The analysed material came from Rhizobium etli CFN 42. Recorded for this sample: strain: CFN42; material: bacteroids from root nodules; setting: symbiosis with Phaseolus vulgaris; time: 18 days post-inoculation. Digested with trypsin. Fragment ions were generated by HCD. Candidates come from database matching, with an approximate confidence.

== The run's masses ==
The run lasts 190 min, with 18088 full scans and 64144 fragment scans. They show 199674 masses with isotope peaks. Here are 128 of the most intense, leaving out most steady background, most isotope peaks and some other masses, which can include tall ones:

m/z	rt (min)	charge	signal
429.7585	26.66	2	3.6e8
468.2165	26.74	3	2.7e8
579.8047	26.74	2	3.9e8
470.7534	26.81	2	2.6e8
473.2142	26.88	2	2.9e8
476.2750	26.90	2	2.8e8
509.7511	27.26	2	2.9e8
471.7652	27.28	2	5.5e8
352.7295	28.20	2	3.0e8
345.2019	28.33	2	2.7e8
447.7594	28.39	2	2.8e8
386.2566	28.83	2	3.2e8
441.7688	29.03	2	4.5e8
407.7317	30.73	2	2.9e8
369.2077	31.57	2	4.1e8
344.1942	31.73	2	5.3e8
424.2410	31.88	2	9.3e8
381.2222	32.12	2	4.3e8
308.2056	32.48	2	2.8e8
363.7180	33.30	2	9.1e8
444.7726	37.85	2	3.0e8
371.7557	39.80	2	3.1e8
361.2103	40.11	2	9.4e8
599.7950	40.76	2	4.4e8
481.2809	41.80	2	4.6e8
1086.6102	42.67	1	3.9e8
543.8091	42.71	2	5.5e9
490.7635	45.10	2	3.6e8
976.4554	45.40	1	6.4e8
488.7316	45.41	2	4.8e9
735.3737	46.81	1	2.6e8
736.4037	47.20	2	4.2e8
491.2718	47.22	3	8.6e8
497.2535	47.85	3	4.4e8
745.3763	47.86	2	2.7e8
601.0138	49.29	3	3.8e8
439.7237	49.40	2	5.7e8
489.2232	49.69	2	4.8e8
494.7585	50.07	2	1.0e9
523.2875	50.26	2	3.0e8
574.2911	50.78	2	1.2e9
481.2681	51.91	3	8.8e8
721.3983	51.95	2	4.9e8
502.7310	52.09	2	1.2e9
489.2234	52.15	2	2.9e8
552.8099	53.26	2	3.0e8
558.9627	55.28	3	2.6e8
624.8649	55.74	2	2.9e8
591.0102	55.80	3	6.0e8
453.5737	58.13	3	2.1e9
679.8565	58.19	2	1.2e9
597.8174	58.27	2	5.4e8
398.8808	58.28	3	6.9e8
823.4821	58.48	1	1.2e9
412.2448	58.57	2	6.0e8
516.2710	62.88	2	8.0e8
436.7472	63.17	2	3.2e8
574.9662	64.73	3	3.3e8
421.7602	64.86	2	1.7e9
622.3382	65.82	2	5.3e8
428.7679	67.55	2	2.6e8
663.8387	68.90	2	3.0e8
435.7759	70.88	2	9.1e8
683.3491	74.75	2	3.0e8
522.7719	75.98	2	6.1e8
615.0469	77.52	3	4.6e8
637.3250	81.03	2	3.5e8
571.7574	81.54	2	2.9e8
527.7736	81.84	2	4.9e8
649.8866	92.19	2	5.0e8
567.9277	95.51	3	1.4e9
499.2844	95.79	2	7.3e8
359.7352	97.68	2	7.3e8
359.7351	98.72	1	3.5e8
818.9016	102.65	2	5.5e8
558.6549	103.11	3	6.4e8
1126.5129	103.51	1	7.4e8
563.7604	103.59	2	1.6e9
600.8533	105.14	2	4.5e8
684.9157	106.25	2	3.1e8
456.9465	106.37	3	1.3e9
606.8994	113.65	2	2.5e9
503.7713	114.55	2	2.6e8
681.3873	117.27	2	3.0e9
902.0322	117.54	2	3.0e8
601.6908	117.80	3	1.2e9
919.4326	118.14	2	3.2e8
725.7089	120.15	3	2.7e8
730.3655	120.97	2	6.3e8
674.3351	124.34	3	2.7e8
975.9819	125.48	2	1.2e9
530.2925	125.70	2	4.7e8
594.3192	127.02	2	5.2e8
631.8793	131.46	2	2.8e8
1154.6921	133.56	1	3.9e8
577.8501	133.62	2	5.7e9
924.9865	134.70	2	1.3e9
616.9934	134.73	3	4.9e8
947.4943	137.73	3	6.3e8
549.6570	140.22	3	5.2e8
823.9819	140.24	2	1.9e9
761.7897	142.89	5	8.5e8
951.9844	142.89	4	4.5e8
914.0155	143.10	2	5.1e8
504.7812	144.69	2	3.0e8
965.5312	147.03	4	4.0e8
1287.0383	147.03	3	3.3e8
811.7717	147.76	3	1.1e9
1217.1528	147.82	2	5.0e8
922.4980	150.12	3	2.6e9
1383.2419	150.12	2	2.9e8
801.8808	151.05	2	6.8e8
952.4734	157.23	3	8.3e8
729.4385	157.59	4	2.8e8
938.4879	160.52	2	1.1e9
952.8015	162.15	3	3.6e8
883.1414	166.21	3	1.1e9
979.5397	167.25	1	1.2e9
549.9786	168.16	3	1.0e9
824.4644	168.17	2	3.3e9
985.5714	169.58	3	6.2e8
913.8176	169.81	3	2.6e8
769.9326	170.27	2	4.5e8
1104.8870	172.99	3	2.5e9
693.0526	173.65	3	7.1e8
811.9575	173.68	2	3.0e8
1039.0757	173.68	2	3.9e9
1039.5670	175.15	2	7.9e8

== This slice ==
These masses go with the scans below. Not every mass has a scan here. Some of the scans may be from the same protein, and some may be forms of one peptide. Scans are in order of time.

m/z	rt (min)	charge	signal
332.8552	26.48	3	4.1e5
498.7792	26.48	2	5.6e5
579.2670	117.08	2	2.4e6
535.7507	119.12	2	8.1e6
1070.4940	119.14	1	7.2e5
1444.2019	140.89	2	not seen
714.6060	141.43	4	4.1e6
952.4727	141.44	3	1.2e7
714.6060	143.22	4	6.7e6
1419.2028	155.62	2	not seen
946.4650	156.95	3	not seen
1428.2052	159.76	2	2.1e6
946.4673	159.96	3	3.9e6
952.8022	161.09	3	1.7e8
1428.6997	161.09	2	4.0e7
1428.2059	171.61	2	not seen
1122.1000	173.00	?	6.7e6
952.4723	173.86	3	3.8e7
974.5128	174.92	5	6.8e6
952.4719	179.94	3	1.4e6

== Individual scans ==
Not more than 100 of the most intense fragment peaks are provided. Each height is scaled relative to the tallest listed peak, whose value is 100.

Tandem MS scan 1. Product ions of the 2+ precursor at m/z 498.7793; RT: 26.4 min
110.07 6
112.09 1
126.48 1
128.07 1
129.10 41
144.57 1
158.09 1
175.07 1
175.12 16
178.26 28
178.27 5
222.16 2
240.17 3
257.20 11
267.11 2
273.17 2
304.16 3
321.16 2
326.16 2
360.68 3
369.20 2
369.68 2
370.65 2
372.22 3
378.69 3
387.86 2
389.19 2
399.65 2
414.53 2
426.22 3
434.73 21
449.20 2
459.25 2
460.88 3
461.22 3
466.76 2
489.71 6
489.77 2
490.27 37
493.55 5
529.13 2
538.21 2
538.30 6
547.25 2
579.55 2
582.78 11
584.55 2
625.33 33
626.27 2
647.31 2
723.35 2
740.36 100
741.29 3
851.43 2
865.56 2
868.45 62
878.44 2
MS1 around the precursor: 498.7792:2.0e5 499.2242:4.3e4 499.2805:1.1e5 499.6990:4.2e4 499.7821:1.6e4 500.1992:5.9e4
Top candidate: KKDSTVYR - 99%
Fragment ions: imm R-NH3 (112.09), y(1)-NH3 (158.09), y(1) (175.12), b(2)-NH3 (240.17), b(2) (257.20), y(5)-H2O++ (304.16), y(2)-NH3 (321.16), b(3) (372.22), y(7)-NH3++ (426.22), y(7)++ (434.73), b(4) (459.25), prec-H2O++ (489.77), prec-NH3++ (490.27), y(4) (538.30), y(5) (625.33), y(6) (740.36), y(7)-NH3 (851.43), y(7) (868.45)

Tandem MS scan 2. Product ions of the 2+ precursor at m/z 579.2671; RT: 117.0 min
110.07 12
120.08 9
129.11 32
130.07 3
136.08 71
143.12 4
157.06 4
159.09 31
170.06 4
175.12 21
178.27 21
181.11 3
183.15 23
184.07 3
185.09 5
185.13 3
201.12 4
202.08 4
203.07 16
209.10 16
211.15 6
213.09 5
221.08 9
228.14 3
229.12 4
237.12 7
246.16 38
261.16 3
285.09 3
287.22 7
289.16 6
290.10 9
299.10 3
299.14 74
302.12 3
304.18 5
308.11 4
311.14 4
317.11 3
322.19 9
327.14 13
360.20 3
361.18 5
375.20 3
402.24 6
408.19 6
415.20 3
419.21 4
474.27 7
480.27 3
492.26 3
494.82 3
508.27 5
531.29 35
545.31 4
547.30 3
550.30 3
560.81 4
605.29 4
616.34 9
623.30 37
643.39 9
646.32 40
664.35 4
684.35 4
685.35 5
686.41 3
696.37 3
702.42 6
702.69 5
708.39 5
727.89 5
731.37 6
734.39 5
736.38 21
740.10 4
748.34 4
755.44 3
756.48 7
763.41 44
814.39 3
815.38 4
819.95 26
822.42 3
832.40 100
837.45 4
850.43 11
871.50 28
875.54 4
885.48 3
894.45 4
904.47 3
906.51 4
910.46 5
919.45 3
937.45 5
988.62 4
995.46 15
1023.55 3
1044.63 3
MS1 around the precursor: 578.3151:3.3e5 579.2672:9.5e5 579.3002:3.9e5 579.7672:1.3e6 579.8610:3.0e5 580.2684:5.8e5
Top candidate: HALWDLNSDS - 99%
Fragment ions: imm H (110.07), imm W (159.09), a(2) (181.11), y(2)-H2O (203.07), b(2) (209.10), y(2) (221.08), y(3)-H2O (290.10), internal NSD-H2O (299.10), b(3)-H2O (304.18), y(3) (308.11), internal NSD (317.11), b(3) (322.19), internal LWD (415.20), a(4) (480.27), b(4) (508.27), b(5)-H2O (605.29), b(5) (623.30), a(6) (708.39), b(6) (736.38), b(7) (850.43), b(8)-H2O (919.45), b(8) (937.45)

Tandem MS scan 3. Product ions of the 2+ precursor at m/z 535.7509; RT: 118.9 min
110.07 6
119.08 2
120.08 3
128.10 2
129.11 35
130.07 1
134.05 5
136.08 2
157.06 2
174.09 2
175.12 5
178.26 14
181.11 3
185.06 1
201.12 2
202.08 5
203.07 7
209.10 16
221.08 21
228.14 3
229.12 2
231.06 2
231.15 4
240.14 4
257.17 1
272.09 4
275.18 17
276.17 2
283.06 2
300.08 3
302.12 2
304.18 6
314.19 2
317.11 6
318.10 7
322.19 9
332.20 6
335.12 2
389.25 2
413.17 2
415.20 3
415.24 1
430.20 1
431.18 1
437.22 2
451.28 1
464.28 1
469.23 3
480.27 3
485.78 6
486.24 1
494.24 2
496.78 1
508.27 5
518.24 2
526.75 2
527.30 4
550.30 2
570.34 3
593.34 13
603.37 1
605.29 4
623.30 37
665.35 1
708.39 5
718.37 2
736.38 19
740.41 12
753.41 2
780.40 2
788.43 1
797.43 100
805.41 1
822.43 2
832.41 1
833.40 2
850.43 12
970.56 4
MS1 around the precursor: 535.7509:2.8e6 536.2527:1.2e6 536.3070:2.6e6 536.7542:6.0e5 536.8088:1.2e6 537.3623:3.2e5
Compared with scan 2, the neutral mass is about 87.03 Da lighter. Recurring here: scan 2's b(2), b(3), b(4), b(5), b(6) and b(7). Moved by the same mass: that scan's y(2) to 134.05 (y(1) here), y(3) to 221.08 (y(2) here).
Top candidate: HALWDLNSD - 99%
Fragment ions: imm H (110.07), y(1) (134.05), a(2) (181.11), y(2)-H2O (203.07), b(2) (209.10), y(2) (221.08), b(3)-H2O (304.18), y(3)-H2O (317.11), y(3)-NH3 (318.10), b(3) (322.19), y(3) (335.12), internal LWD (415.20), y(4)-H2O (430.20), y(4)-NH3 (431.18), b(8)++ (469.23), a(4) (480.27), internal ALWD (486.24), b(4) (508.27), prec-H2O++ (526.75), b(5)-H2O (605.29), b(5) (623.30), a(6) (708.39), b(6)-H2O (718.37), b(6) (736.38), a(7) (822.43), b(7)-H2O (832.41), b(7)-NH3 (833.40), b(7) (850.43)

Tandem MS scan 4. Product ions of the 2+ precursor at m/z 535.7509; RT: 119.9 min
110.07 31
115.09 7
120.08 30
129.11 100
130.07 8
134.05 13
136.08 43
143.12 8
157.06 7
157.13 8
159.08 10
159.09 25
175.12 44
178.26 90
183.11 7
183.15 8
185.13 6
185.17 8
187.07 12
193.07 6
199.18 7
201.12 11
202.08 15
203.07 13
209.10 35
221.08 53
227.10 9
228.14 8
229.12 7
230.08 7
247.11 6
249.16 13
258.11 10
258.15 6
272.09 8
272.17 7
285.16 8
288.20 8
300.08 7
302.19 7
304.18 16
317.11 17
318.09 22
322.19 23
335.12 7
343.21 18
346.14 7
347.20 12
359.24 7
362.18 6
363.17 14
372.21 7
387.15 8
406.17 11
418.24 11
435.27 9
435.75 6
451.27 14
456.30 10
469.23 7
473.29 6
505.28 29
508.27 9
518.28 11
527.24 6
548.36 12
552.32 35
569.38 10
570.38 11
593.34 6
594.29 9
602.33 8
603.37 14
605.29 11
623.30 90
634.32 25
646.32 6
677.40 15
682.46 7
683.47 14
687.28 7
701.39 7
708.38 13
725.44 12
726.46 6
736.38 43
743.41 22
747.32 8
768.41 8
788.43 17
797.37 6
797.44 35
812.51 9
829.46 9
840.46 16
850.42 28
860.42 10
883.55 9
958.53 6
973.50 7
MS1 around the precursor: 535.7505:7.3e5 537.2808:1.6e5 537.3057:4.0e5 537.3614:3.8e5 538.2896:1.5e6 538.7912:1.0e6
Same precursor as scan 3. Shared peaks include scan 3's b(4), b(5), b(6), b(7), b(8)++, y(1), y(2) and y(3).
Top candidate: HALWDLNSD - 99%
Fragment ions: imm H (110.07), y(1) (134.05), imm W (159.09), y(2)-H2O (203.07), b(2) (209.10), y(2) (221.08), b(3)-H2O (304.18), y(3)-H2O (317.11), y(3)-NH3 (318.09), b(3) (322.19), y(3) (335.12), b(8)++ (469.23), b(4) (508.27), prec-NH3++ (527.24), b(5)-H2O (605.29), b(5) (623.30), a(6) (708.38), b(6) (736.38), b(7) (850.42)

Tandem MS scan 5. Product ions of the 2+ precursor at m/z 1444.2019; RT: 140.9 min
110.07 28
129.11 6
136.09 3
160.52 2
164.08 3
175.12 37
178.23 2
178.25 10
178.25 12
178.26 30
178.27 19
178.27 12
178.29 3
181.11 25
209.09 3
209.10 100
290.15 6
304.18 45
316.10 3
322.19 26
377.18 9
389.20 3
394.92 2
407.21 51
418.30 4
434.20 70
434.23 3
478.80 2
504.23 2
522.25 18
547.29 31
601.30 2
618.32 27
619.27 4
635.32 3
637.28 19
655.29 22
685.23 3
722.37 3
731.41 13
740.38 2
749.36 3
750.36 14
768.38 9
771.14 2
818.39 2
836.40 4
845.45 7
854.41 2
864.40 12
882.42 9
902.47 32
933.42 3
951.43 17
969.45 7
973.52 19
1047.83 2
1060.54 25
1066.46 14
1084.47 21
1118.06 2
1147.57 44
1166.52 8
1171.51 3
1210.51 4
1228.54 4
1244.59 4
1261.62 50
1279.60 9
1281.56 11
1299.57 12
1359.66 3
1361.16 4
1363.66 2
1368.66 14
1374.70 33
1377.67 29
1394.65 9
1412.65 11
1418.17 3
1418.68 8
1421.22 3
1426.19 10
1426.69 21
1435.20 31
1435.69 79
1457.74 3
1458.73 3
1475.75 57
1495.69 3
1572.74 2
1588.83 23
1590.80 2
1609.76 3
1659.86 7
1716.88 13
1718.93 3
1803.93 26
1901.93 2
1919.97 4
Top candidate: HALW(+31.99)DLNSDSGAITLNSSAGNLAIGSDR - 90%
Fragment ions: imm H (110.07), y(1) (175.12), a(2) (181.11), b(2) (209.10), y(2) (290.15), b(3)-H2O (304.18), b(3) (322.19), y(3) (377.18), y(4) (434.20), b(4)-H2O (522.25), y(5) (547.29), y(6)-NH3 (601.30), y(6) (618.32), b(5)-H2O (637.28), b(5) (655.29), y(7) (731.41), b(6)-H2O (750.36), b(6) (768.38), y(8) (845.45), a(7) (854.41), b(7)-H2O (864.40), b(7) (882.42), y(9) (902.47), b(8) (969.45), y(10) (973.52), y(11) (1060.54), b(9)-H2O (1066.46), b(9) (1084.47), y(12) (1147.57), b(10) (1171.51), b(11)-H2O (1210.51), b(11) (1228.54), y(13)-NH3 (1244.59), y(13) (1261.62), b(12)-H2O (1281.56), b(12) (1299.57), y(14) (1374.70), b(13)-H2O (1394.65), b(13) (1412.65), prec-H2O++ (1435.20), prec-NH3++ (1435.69), y(15)-H2O (1457.74), y(15)-NH3 (1458.73), y(15) (1475.75), b(14)-H2O (1495.69), y(16) (1588.83), b(15)-NH3 (1609.76), y(17) (1659.86), y(18) (1716.88), y(19) (1803.93), y(20)-NH3 (1901.93)

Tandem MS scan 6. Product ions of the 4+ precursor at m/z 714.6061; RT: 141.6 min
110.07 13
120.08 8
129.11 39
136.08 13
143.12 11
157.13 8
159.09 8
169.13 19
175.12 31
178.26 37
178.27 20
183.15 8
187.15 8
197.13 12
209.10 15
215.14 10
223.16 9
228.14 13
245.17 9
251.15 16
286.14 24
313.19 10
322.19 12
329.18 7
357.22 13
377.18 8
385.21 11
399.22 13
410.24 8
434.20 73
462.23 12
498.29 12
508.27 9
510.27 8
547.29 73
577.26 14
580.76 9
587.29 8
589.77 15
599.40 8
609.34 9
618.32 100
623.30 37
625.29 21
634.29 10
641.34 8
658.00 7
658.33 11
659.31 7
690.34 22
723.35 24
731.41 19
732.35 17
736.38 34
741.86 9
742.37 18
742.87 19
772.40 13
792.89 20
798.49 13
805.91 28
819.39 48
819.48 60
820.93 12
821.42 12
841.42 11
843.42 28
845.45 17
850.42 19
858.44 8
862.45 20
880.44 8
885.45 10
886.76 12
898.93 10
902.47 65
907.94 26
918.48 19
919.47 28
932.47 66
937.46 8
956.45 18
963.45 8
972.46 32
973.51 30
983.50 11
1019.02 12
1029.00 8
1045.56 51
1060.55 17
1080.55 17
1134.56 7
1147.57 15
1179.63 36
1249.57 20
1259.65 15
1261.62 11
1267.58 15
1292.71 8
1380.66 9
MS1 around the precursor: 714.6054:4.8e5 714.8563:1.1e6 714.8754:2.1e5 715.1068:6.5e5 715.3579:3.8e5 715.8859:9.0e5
Against scan 5, this peptide measures about 31.99 Da lighter. The peaks in common include that scan's y(6), y(7), y(8), y(9), y(10), y(11), y(12) and y(13). Moved by the same mass: that scan's b(5) to 623.30, b(6) to 736.38, b(7) to 850.42, b(8) to 937.46, b(12) to 1267.58.
Top candidate: HALWDLNSDSGAITLNSSAGNLAIGSDR - 99%
Fragment ions: imm H (110.07), imm W (159.09), y(1) (175.12), b(2) (209.10), b(3) (322.19), internal TLN (329.18), y(3) (377.18), y(4) (434.20), b(4) (508.27), y(5) (547.29), b(11)-H2O++ (589.77), y(6) (618.32), b(5) (623.30), b(12)-H2O++ (625.29), b(12)++ (634.29), y(7) (731.41), b(14)-H2O++ (732.35), b(6) (736.38), y(8) (845.45), b(7) (850.42), y(9)-NH3 (885.45), y(9) (902.47), b(8) (937.46), y(10) (973.51), y(11) (1060.55), y(12) (1147.57), b(12)-H2O (1249.57), y(13) (1261.62), b(12) (1267.58), b(13) (1380.66)

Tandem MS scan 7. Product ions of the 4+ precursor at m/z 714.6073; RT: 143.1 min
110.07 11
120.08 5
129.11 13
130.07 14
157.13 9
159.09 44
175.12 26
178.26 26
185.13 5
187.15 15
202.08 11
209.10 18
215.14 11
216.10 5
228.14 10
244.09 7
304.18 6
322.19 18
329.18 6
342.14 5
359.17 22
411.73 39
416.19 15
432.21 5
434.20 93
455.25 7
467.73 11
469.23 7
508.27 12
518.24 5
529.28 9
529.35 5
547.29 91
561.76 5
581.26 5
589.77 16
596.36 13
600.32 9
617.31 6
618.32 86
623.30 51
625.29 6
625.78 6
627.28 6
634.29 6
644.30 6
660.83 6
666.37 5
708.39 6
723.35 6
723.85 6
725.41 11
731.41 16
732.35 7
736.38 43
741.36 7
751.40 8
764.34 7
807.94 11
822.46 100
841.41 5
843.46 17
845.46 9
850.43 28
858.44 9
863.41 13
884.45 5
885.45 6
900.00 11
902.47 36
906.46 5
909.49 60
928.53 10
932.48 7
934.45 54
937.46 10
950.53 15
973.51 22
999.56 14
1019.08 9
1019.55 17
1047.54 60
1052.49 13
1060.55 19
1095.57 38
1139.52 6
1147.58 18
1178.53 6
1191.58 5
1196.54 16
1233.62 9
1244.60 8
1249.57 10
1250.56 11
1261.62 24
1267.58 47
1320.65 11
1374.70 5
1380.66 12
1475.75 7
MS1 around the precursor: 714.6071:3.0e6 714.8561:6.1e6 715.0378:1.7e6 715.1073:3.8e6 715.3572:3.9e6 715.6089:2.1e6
The same precursor as scan 6, but 2 min later. The peaks in common include scan 6's y(6), y(7), y(8), y(9), y(10), y(11), y(12) and y(13).
Top candidate: HALWDLNSDSGAITLNSSAGNLAIGSDR - 99%
Fragment ions: imm H (110.07), internal AL-CO (157.13), imm W (159.09), y(1) (175.12), internal AL (185.13), internal IT-CO (187.15), internal NS (202.08), b(2) (209.10), internal IT (215.14), internal SGA (216.10), internal LN (228.14), b(3)-H2O (304.18), b(3) (322.19), internal TLN (329.18), y(3)-H2O (359.17), y(4)-H2O (416.19), y(4) (434.20), b(8)++ (469.23), b(4) (508.27), b(9)-NH3++ (518.24), y(5)-H2O (529.28), y(5) (547.29), b(11)-H2O++ (589.77), y(6)-H2O (600.32), y(6) (618.32), b(5) (623.30), b(12)-H2O++ (625.29), b(12)-NH3++ (625.78), b(12)++ (634.29), a(6) (708.39), y(7) (731.41), b(14)-H2O++ (732.35), b(6) (736.38), b(14)++ (741.36), y(8) (845.46), b(7) (850.43), y(9)-NH3 (885.45), y(9) (902.47), b(8) (937.46), y(10) (973.51), b(9) (1052.49), y(11) (1060.55), b(10) (1139.52), y(12) (1147.58), b(11)-H2O (1178.53), b(11) (1196.54), y(13)-NH3 (1244.60), b(12)-H2O (1249.57), b(12)-NH3 (1250.56), y(13) (1261.62), b(12) (1267.58), y(14) (1374.70), b(13) (1380.66), y(15) (1475.75)

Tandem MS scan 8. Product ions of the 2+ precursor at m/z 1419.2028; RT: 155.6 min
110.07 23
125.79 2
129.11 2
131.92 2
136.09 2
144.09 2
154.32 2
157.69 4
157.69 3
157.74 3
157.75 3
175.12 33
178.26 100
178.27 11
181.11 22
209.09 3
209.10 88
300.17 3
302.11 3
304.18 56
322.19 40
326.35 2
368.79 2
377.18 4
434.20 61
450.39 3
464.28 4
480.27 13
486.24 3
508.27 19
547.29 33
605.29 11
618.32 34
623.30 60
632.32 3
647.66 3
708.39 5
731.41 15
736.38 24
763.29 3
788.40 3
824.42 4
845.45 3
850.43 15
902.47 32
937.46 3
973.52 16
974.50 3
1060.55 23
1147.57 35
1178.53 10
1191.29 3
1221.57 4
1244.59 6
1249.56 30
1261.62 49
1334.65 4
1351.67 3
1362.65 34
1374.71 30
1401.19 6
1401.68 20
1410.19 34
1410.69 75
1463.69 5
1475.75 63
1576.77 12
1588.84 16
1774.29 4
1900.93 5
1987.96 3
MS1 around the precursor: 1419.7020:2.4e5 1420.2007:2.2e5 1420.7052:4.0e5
Top candidate: HALWDLNSD(-18.01)SGAITLNSSAGNLAIGSDR - 45%; alternatively HALWDLNSDS(-18.01)GAITLNSSAGNLAIGSDR - 40%
Localization is not certain.
Fragment ions for the first candidate: imm H (110.07), y(1) (175.12), a(2) (181.11), b(2) (209.10), internal LW (300.17), internal WD (302.11), b(3)-H2O (304.18), b(3) (322.19), y(3) (377.18), y(4) (434.20), a(4) (480.27), internal ALWD (486.24), b(4) (508.27), y(5) (547.29), b(5)-H2O (605.29), y(6) (618.32), b(5) (623.30), a(6) (708.39), y(7) (731.41), b(6) (736.38), y(8) (845.45), b(7) (850.43), y(9) (902.47), b(8) (937.46), y(10) (973.52), y(11) (1060.55), y(12) (1147.57), b(11) (1178.53), a(12) (1221.57), y(13)-NH3 (1244.59), b(12) (1249.56), y(13) (1261.62), a(13) (1334.65), b(13) (1362.65), y(14) (1374.71), prec-H2O++ (1410.19), prec-NH3++ (1410.69), b(14) (1463.69), y(15) (1475.75), y(16) (1588.84), y(20) (1900.93), y(21) (1987.96)

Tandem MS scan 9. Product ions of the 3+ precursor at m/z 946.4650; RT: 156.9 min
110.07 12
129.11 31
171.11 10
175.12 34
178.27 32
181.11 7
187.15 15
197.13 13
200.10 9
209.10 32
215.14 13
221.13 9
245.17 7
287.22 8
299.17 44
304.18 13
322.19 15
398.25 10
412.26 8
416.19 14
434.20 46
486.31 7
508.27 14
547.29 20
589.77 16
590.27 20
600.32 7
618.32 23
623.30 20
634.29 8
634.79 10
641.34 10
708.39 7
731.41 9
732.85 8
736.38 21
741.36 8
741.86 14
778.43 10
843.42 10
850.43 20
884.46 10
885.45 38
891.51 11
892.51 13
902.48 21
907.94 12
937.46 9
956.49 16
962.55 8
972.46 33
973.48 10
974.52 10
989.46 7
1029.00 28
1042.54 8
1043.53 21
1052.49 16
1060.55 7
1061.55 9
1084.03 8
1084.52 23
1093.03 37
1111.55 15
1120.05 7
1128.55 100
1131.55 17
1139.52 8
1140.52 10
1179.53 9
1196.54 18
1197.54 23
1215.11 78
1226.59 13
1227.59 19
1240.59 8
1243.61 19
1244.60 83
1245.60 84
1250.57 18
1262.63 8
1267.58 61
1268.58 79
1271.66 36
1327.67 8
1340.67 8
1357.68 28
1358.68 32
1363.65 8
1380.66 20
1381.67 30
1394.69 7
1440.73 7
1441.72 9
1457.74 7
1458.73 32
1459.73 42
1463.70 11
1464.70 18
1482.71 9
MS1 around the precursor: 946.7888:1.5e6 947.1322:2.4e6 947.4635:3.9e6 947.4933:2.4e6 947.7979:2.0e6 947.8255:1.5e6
Compared with scan 6, this peptide measures about 18.02 Da lighter. The peaks in common include that scan's b(13), y(1), y(4), y(5), y(6), y(7), y(9) and y(11). Moved by the same mass: that scan's y(13) to 1243.61.
Top candidate: HALWDLNSDSGAITLNS(-18.01)SAGNLAIGSDR - 70%; alternatively HALWDLNSDSGAITLNSS(-18.01)AGNLAIGSDR - 20%
Localization is not certain.
Fragment ions for the first candidate: imm H (110.07), y(1) (175.12), a(2) (181.11), b(2) (209.10), internal NLA (299.17), b(3)-H2O (304.18), b(3) (322.19), internal NLAI (412.26), y(4)-H2O (416.19), y(4) (434.20), b(4) (508.27), y(5) (547.29), b(11)-H2O++ (589.77), b(11)-H2O++ isotope (590.27), y(6)-H2O (600.32), y(6) (618.32), b(5) (623.30), b(12)++ (634.29), b(12)++ isotope (634.79), a(6) (708.39), y(7) (731.41), b(6) (736.38), b(14)++ (741.36), b(14)++ isotope (741.86), b(7) (850.43), y(9)-H2O (884.46), y(9)-NH3 (885.45), y(9) (902.48), b(8) (937.46), y(10)-NH3 (956.49), y(11)-H2O (1042.54), y(11)-NH3 (1043.53), b(9) (1052.49), y(11) (1060.55), y(11) isotope (1061.55), y(12)-H2O (1111.55), b(10) (1139.52), b(10) isotope (1140.52), b(11) (1196.54), b(11) isotope (1197.54), y(13)-NH3 (1226.59), y(13) (1243.61), b(12) (1267.58), b(12) isotope (1268.58), b(13) (1380.66), b(13) isotope (1381.67), y(15)-NH3 (1440.73), y(15) (1457.74), b(14)-H2O (1463.70), b(14)-H2O isotope (1464.70)

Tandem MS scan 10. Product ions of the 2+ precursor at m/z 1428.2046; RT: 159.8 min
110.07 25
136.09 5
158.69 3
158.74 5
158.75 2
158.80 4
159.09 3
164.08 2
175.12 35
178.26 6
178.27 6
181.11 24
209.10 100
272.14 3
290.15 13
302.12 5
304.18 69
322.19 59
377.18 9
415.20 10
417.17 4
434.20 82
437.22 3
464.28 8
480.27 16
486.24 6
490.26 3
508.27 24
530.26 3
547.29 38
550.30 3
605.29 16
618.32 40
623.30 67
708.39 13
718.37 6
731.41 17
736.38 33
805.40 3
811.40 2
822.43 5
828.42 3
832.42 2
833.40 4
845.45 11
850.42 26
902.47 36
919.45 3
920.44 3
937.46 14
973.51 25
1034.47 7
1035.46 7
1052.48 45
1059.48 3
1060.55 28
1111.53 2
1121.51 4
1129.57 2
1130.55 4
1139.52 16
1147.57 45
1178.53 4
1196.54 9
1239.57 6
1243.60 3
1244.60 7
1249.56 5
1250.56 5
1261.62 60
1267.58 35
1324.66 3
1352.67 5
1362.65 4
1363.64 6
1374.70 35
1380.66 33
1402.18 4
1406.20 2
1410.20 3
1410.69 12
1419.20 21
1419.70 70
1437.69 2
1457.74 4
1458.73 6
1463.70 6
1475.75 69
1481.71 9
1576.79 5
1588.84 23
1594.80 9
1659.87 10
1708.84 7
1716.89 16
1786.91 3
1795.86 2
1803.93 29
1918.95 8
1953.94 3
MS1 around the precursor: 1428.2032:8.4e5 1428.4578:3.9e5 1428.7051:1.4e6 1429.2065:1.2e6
Same neutral mass as scan 6, at another charge, but 18 min later. The peaks in common include that scan's y(6), y(7), y(8), y(9), y(10), y(11), y(12) and y(13).
Top candidate: HALWDLNSDSGAITLNSSAGNLAIGSDR - 99%
Fragment ions: imm H (110.07), imm W (159.09), y(1) (175.12), a(2) (181.11), b(2) (209.10), y(2)-H2O (272.14), y(2) (290.15), internal WD (302.12), b(3)-H2O (304.18), b(3) (322.19), y(3) (377.18), internal LWD (415.20), y(4)-NH3 (417.17), y(4) (434.20), a(4) (480.27), internal ALWD (486.24), b(4)-H2O (490.26), b(4) (508.27), y(5)-NH3 (530.26), y(5) (547.29), b(5)-H2O (605.29), y(6) (618.32), b(5) (623.30), a(6) (708.39), b(6)-H2O (718.37), y(7) (731.41), b(6) (736.38), a(7) (822.43), y(8)-NH3 (828.42), b(7)-H2O (832.42), b(7)-NH3 (833.40), y(8) (845.45), b(7) (850.42), y(9) (902.47), b(8)-H2O (919.45), b(8) (937.46), y(10) (973.51), b(9)-H2O (1034.47), b(9)-NH3 (1035.46), b(9) (1052.48), y(11) (1060.55), a(10) (1111.53), b(10)-H2O (1121.51), y(12)-H2O (1129.57), y(12)-NH3 (1130.55), b(10) (1139.52), y(12) (1147.57), b(11)-H2O (1178.53), b(11) (1196.54), a(12) (1239.57), y(13)-H2O (1243.60), y(13)-NH3 (1244.60), b(12)-H2O (1249.56), b(12)-NH3 (1250.56), y(13) (1261.62), b(12) (1267.58), a(13) (1352.67), b(13)-H2O (1362.65), b(13)-NH3 (1363.64), y(14) (1374.70), b(13) (1380.66), prec-H2O++ (1419.20), prec-NH3++ (1419.70), y(15)-H2O (1457.74), y(15)-NH3 (1458.73), b(14)-H2O (1463.70), y(15) (1475.75), b(14) (1481.71), b(15)-H2O (1576.79), y(16) (1588.84), b(15) (1594.80), y(17) (1659.87), b(16) (1708.84), y(18) (1716.89), y(19)-NH3 (1786.91), b(17) (1795.86), y(19) (1803.93), y(20) (1918.95), b(19) (1953.94)

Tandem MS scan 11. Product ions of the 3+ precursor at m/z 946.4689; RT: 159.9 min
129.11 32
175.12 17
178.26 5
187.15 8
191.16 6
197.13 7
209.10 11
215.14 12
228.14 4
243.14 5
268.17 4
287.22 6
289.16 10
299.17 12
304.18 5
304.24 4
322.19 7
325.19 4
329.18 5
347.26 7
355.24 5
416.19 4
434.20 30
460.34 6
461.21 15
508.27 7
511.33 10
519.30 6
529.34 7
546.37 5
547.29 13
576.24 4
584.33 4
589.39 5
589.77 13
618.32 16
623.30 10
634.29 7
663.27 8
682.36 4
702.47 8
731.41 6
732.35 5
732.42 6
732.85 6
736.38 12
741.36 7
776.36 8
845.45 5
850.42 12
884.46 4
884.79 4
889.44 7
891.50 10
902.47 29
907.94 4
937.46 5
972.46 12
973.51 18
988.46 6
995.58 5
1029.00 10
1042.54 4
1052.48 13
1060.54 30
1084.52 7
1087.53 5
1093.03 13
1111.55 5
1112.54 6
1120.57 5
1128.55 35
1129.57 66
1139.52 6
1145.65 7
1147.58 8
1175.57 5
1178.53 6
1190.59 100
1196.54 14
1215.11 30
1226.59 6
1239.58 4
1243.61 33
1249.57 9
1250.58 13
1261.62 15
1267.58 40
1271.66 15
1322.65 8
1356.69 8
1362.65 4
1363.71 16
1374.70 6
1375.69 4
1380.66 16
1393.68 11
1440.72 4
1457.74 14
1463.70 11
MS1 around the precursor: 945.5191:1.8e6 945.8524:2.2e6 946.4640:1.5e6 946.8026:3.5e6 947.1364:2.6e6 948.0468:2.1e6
Top candidate: unidentified

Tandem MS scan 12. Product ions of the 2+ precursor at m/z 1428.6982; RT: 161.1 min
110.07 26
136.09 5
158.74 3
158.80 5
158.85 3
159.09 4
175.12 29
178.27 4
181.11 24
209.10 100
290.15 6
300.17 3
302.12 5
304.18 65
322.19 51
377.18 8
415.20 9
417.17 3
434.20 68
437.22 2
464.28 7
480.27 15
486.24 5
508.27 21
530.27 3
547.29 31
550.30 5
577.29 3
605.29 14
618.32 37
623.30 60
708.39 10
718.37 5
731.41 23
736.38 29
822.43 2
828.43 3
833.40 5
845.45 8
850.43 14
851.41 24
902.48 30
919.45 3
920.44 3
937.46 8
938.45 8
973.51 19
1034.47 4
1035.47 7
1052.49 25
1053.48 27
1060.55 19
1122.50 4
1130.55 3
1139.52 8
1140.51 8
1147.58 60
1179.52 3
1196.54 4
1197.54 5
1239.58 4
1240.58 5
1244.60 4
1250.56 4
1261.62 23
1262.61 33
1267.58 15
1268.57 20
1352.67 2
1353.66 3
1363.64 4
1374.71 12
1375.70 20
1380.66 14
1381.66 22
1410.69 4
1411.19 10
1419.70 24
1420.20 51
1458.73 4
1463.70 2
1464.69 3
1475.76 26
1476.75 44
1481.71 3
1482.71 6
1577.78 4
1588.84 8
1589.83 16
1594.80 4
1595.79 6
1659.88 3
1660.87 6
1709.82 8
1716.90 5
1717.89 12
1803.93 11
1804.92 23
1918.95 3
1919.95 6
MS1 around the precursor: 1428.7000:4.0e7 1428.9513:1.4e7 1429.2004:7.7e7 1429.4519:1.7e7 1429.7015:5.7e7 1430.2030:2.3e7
Against scan 7, this peptide measures about 0.98 Da heavier. Shared peaks include that scan's y(5), y(6), y(7), y(8), y(9), y(10), y(11) and y(12). Moved by the same mass: scan 7's y(13) to 1262.61, y(14) to 1375.70, y(15) to 1476.75.
Top candidate: HALWDLNSDSGAITLN(+0.98)SSAGNLAIGSDR - 60%
Fragment ions: imm H (110.07), imm W (159.09), y(1) (175.12), a(2) (181.11), b(2) (209.10), y(2) (290.15), internal LW (300.17), internal WD (302.12), b(3)-H2O (304.18), b(3) (322.19), y(3) (377.18), internal LWD (415.20), y(4)-NH3 (417.17), y(4) (434.20), a(4) (480.27), internal ALWD (486.24), b(4) (508.27), y(5)-NH3 (530.27), y(5) (547.29), b(5)-H2O (605.29), y(6) (618.32), b(5) (623.30), a(6) (708.39), b(6)-H2O (718.37), y(7) (731.41), b(6) (736.38), a(7) (822.43), y(8)-NH3 (828.43), b(7)-NH3 (833.40), y(8) (845.45), b(7) (850.43), y(9) (902.48), b(8)-H2O (919.45), b(8)-NH3 (920.44), b(8) (937.46), y(10) (973.51), b(9)-H2O (1034.47), b(9)-NH3 (1035.47), b(9) (1052.49), y(11) (1060.55), b(10)-NH3 (1122.50), y(12)-NH3 (1130.55), b(10) (1139.52), b(10) isotope (1140.51), y(12) (1147.58), b(11)-NH3 (1179.52), b(11) (1196.54), b(11) isotope (1197.54), a(12) (1239.58), y(13)-H2O (1244.60), b(12)-NH3 (1250.56), y(13) (1262.61), b(12) (1267.58), b(12) isotope (1268.57), a(13) (1352.67), b(13)-NH3 (1363.64), y(14) (1375.70), b(13) (1380.66), b(13) isotope (1381.66), prec-H2O++ (1419.70), prec-NH3++ (1420.20), y(15)-H2O (1458.73), b(14)-H2O (1463.70), b(14)-NH3 (1464.69), y(15) (1476.75), b(14) (1481.71), b(14) isotope (1482.71), b(15)-NH3 (1577.78), y(16) (1589.83), b(15) (1594.80), b(15) isotope (1595.79), y(17) (1660.87), b(16) (1709.82), y(18) (1717.89), y(19) (1804.92), y(20) (1919.95)

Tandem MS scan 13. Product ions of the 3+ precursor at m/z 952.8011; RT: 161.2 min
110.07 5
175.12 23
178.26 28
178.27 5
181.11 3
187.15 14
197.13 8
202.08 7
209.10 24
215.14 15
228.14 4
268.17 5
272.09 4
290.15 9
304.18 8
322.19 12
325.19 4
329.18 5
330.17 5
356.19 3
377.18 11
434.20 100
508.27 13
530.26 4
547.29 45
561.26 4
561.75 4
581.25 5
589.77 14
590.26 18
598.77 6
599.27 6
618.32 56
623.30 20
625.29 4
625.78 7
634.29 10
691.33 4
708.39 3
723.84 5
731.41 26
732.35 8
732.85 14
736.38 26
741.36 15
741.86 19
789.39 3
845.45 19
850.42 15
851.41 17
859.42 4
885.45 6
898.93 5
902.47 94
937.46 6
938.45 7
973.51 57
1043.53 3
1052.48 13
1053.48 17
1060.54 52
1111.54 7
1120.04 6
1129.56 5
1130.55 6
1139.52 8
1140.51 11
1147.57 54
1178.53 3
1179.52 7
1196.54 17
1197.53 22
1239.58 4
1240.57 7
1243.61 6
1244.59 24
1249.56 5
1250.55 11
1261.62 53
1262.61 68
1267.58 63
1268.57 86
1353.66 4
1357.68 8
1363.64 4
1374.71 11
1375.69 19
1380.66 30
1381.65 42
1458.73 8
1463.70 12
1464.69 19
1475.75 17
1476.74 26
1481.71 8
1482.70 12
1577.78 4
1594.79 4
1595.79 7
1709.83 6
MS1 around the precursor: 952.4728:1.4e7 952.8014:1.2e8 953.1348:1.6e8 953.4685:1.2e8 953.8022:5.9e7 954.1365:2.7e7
Top candidate: no reliable match

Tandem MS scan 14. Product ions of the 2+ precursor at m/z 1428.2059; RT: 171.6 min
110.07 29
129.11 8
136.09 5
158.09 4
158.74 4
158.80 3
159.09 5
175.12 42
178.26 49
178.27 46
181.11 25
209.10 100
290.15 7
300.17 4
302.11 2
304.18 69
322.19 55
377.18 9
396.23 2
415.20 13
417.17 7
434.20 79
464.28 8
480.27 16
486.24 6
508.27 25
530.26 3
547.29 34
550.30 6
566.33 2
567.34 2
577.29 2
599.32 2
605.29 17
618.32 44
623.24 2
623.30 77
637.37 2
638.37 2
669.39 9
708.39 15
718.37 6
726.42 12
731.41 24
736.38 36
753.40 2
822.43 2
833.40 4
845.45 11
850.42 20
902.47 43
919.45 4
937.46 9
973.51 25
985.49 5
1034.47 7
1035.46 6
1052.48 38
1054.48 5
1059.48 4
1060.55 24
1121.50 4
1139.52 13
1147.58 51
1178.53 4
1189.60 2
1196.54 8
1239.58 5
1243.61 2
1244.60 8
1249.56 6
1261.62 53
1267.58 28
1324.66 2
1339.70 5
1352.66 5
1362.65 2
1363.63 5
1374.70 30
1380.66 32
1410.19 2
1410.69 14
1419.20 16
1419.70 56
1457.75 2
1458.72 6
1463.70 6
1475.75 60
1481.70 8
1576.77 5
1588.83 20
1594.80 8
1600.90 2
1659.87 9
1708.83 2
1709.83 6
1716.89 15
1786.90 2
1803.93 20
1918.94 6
Same neutral mass as scan 6, at another charge, but 30 min later. The peaks in common include that scan's y(6), y(7), y(8), y(9), y(10), y(11), y(12) and y(13).
Top candidate: HALWDLNSDSGAITLNSSAGNLAIGSDR - 99%
Fragment ions: imm H (110.07), y(1)-NH3 (158.09), imm W (159.09), y(1) (175.12), a(2) (181.11), b(2) (209.10), y(2) (290.15), internal LW (300.17), internal WD (302.11), b(3)-H2O (304.18), b(3) (322.19), y(3) (377.18), internal LWD (415.20), y(4)-NH3 (417.17), y(4) (434.20), a(4) (480.27), internal ALWD (486.24), b(4) (508.27), y(5)-NH3 (530.26), y(5) (547.29), b(5)-H2O (605.29), y(6) (618.32), b(5) (623.30), a(6) (708.39), b(6)-H2O (718.37), y(7) (731.41), b(6) (736.38), a(7) (822.43), b(7)-NH3 (833.40), y(8) (845.45), b(7) (850.42), y(9) (902.47), b(8)-H2O (919.45), b(8) (937.46), y(10) (973.51), b(9)-H2O (1034.47), b(9)-NH3 (1035.46), b(9) (1052.48), y(11) (1060.55), b(10)-H2O (1121.50), b(10) (1139.52), y(12) (1147.58), b(11)-H2O (1178.53), b(11) (1196.54), a(12) (1239.58), y(13)-H2O (1243.61), b(12)-H2O (1249.56), y(13) (1261.62), b(12) (1267.58), a(13) (1352.66), b(13)-H2O (1362.65), b(13)-NH3 (1363.63), y(14) (1374.70), b(13) (1380.66), prec-H2O++ (1419.20), prec-NH3++ (1419.70), y(15)-H2O (1457.75), y(15)-NH3 (1458.72), b(14)-H2O (1463.70), y(15) (1475.75), b(14) (1481.70), b(15)-H2O (1576.77), y(16) (1588.83), b(15) (1594.80), y(17) (1659.87), b(16) (1708.83), y(18) (1716.89), y(19)-NH3 (1786.90), y(19) (1803.93)

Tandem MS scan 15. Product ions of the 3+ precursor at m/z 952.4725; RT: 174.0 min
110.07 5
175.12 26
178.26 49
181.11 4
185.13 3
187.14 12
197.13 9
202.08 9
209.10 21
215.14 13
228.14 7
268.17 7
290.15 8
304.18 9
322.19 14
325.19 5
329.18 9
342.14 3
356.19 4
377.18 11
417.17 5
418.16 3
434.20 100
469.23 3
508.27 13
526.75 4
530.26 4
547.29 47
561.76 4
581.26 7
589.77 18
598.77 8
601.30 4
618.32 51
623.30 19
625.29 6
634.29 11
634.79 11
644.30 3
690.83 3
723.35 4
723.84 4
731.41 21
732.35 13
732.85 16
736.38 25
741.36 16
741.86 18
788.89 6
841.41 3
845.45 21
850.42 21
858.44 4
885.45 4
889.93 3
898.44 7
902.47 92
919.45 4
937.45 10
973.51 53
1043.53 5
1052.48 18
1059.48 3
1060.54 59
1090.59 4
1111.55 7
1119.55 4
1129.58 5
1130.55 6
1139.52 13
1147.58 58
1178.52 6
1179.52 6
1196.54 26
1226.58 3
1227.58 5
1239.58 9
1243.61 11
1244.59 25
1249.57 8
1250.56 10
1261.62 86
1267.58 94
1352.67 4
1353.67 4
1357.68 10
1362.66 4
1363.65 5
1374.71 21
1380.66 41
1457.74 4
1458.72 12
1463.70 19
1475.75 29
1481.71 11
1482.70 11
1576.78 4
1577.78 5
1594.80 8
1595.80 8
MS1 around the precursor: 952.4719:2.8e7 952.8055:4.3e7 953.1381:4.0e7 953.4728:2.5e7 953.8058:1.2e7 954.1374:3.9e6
The same neutral mass as scan 6, at another charge, but 32 min later. The peaks in common include scan 6's y(6), y(7), y(8), y(9), y(10), y(11), y(12) and y(13).
Top candidate: HALWDLNSDSGAITLNSSAGNLAIGSDR - 99%
Fragment ions: imm H (110.07), y(1) (175.12), a(2) (181.11), internal AL (185.13), internal IT-CO (187.14), internal IT-H2O (197.13), internal NS (202.08), b(2) (209.10), internal IT (215.14), internal LN (228.14), y(2) (290.15), b(3)-H2O (304.18), b(3) (322.19), internal TLN (329.18), internal AGNL (356.19), y(3) (377.18), y(4)-NH3 (417.17), y(4) (434.20), b(8)++ (469.23), b(4) (508.27), b(9)++ (526.75), y(5)-NH3 (530.26), y(5) (547.29), b(11)-H2O++ (589.77), b(11)++ (598.77), y(6)-NH3 (601.30), y(6) (618.32), b(5) (623.30), b(12)-H2O++ (625.29), b(12)++ (634.29), b(12)++ isotope (634.79), b(13)++ (690.83), y(7) (731.41), b(14)-H2O++ (732.35), b(14)-H2O++ isotope (732.85), b(6) (736.38), b(14)++ (741.36), b(14)++ isotope (741.86), b(15)-H2O++ (788.89), y(8) (845.45), b(7) (850.42), y(9)-NH3 (885.45), b(17)-NH3++ (889.93), b(17)++ (898.44), y(9) (902.47), b(8)-H2O (919.45), b(8) (937.45), y(10) (973.51), b(9) (1052.48), y(11) (1060.54), b(22)++ (1119.55), y(12)-H2O (1129.58), y(12)-NH3 (1130.55), b(10) (1139.52), y(12) (1147.58), b(11)-H2O (1178.52), b(11)-H2O isotope (1179.52), b(11) (1196.54), a(12) (1239.58), y(13)-H2O (1243.61), y(13)-NH3 (1244.59), b(12)-H2O (1249.57), b(12)-NH3 (1250.56), y(13) (1261.62), b(12) (1267.58), a(13) (1352.67), a(13) isotope (1353.67), y(14)-NH3 (1357.68), b(13)-H2O (1362.66), b(13)-NH3 (1363.65), y(14) (1374.71), b(13) (1380.66), y(15)-H2O (1457.74), y(15)-NH3 (1458.72), b(14)-H2O (1463.70), y(15) (1475.75), b(14) (1481.71), b(14) isotope (1482.70), b(15)-H2O (1576.78), b(15)-NH3 (1577.78), b(15) (1594.80), b(15) isotope (1595.80)

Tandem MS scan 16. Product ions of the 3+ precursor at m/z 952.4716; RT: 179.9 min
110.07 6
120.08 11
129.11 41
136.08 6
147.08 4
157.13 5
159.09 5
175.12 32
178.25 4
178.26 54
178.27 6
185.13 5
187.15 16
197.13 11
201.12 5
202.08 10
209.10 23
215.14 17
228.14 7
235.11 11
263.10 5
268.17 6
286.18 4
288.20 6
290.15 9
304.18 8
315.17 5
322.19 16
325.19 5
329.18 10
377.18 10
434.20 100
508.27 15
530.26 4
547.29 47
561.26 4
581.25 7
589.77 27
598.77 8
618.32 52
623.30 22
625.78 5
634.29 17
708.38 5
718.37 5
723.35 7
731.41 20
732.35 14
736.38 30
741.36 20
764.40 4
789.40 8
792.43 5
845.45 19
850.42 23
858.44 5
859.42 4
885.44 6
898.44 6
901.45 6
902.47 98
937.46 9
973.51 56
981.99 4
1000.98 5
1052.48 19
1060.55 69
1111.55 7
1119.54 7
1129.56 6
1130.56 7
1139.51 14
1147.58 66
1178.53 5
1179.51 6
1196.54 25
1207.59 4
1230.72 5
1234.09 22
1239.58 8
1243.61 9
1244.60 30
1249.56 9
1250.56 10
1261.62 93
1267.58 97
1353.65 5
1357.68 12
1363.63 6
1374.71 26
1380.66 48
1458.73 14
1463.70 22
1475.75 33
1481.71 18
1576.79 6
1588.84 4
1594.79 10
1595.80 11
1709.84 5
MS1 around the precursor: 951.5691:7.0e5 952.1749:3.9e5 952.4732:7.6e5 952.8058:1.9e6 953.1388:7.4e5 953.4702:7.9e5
Same neutral mass as scan 10, at another charge, but 20 min later. Recurring here: that scan's y(9), y(10), y(11), y(12), y(13), y(14), y(15) and y(16).
Top candidate: HALWDLNSDSGAITLNSSAGNLAIGSDR - 99%
Fragment ions: imm H (110.07), internal AL-CO (157.13), imm W (159.09), y(1) (175.12), internal AL (185.13), internal IT-CO (187.15), internal IT-H2O (197.13), internal NS (202.08), b(2) (209.10), internal IT (215.14), internal LN (228.14), internal AIT-H2O (268.17), internal AIT (286.18), y(2) (290.15), b(3)-H2O (304.18), internal LNS (315.17), b(3) (322.19), internal TLN (329.18), y(3) (377.18), y(4) (434.20), b(4) (508.27), y(5)-NH3 (530.26), y(5) (547.29), b(10)-H2O++ (561.26), b(11)-H2O++ (589.77), b(11)++ (598.77), y(6) (618.32), b(5) (623.30), b(12)-NH3++ (625.78), b(12)++ (634.29), a(6) (708.38), b(6)-H2O (718.37), y(7) (731.41), b(14)-H2O++ (732.35), b(6) (736.38), b(14)++ (741.36), y(8) (845.45), b(7) (850.42), y(9)-NH3 (885.44), b(17)++ (898.44), y(9) (902.47), b(8) (937.46), y(10) (973.51), b(9) (1052.48), y(11) (1060.55), b(22)++ (1119.54), y(12)-H2O (1129.56), y(12)-NH3 (1130.56), b(10) (1139.51), y(12) (1147.58), b(11)-H2O (1178.53), b(11)-NH3 (1179.51), b(11) (1196.54), a(12) (1239.58), y(13)-H2O (1243.61), y(13)-NH3 (1244.60), b(12)-H2O (1249.56), b(12)-NH3 (1250.56), y(13) (1261.62), b(12) (1267.58), y(14)-NH3 (1357.68), b(13)-NH3 (1363.63), y(14) (1374.71), b(13) (1380.66), y(15)-NH3 (1458.73), b(14)-H2O (1463.70), y(15) (1475.75), b(14) (1481.71), b(15)-H2O (1576.79), y(16) (1588.84), b(15) (1594.79), b(15) isotope (1595.80)

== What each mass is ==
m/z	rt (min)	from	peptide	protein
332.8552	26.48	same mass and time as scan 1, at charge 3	KKDSTVYR	Hypothetical conserved protein (Q2K2M2)
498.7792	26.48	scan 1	KKDSTVYR	Hypothetical conserved protein (Q2K2M2)
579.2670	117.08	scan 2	HALWDLNSDS	Hypothetical conserved protein (Q2K2M2)
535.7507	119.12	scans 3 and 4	HALWDLNSD	Hypothetical conserved protein (Q2K2M2)
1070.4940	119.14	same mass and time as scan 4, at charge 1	HALWDLNSD	Hypothetical conserved protein (Q2K2M2)
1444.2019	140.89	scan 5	HALW(+31.99)DLNSDSGAITLNSSAGNLAIGSDR	Hypothetical conserved protein (Q2K2M2)
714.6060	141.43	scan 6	HALWDLNSDSGAITLNSSAGNLAIGSDR	Hypothetical conserved protein (Q2K2M2)
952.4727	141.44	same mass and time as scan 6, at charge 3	HALWDLNSDSGAITLNSSAGNLAIGSDR	Hypothetical conserved protein (Q2K2M2)
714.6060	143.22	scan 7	HALWDLNSDSGAITLNSSAGNLAIGSDR	Hypothetical conserved protein (Q2K2M2)
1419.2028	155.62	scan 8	HALWDLNSD(-18.01)SGAITLNSSAGNLAIGSDR (site uncertain)	Hypothetical conserved protein (Q2K2M2)
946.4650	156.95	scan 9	HALWDLNSDSGAITLNS(-18.01)SAGNLAIGSDR (site uncertain)	Hypothetical conserved protein (Q2K2M2)
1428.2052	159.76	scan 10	HALWDLNSDSGAITLNSSAGNLAIGSDR	Hypothetical conserved protein (Q2K2M2)
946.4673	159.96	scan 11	no label	-
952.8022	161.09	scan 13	no label	-
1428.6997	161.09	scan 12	HALWDLNSDSGAITLN(+0.98)SSAGNLAIGSDR (uncertain)	Hypothetical conserved protein (Q2K2M2), if the peptide is right
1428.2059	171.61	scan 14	HALWDLNSDSGAITLNSSAGNLAIGSDR	Hypothetical conserved protein (Q2K2M2)
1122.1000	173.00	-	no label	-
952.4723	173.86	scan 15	HALWDLNSDSGAITLNSSAGNLAIGSDR	Hypothetical conserved protein (Q2K2M2)
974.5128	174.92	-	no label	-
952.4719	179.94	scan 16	HALWDLNSDSGAITLNSSAGNLAIGSDR	Hypothetical conserved protein (Q2K2M2)

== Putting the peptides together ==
- Scans 1, 2, 3, 4, 5, 6, 7, 8, 9, 10, 14, 15 and 16: 4 peptides of Hypothetical conserved protein (RHE_PA00136, Q2K2M2). These scans cover residues 31-66 of its 150 residues. Scan 12 may belong here too.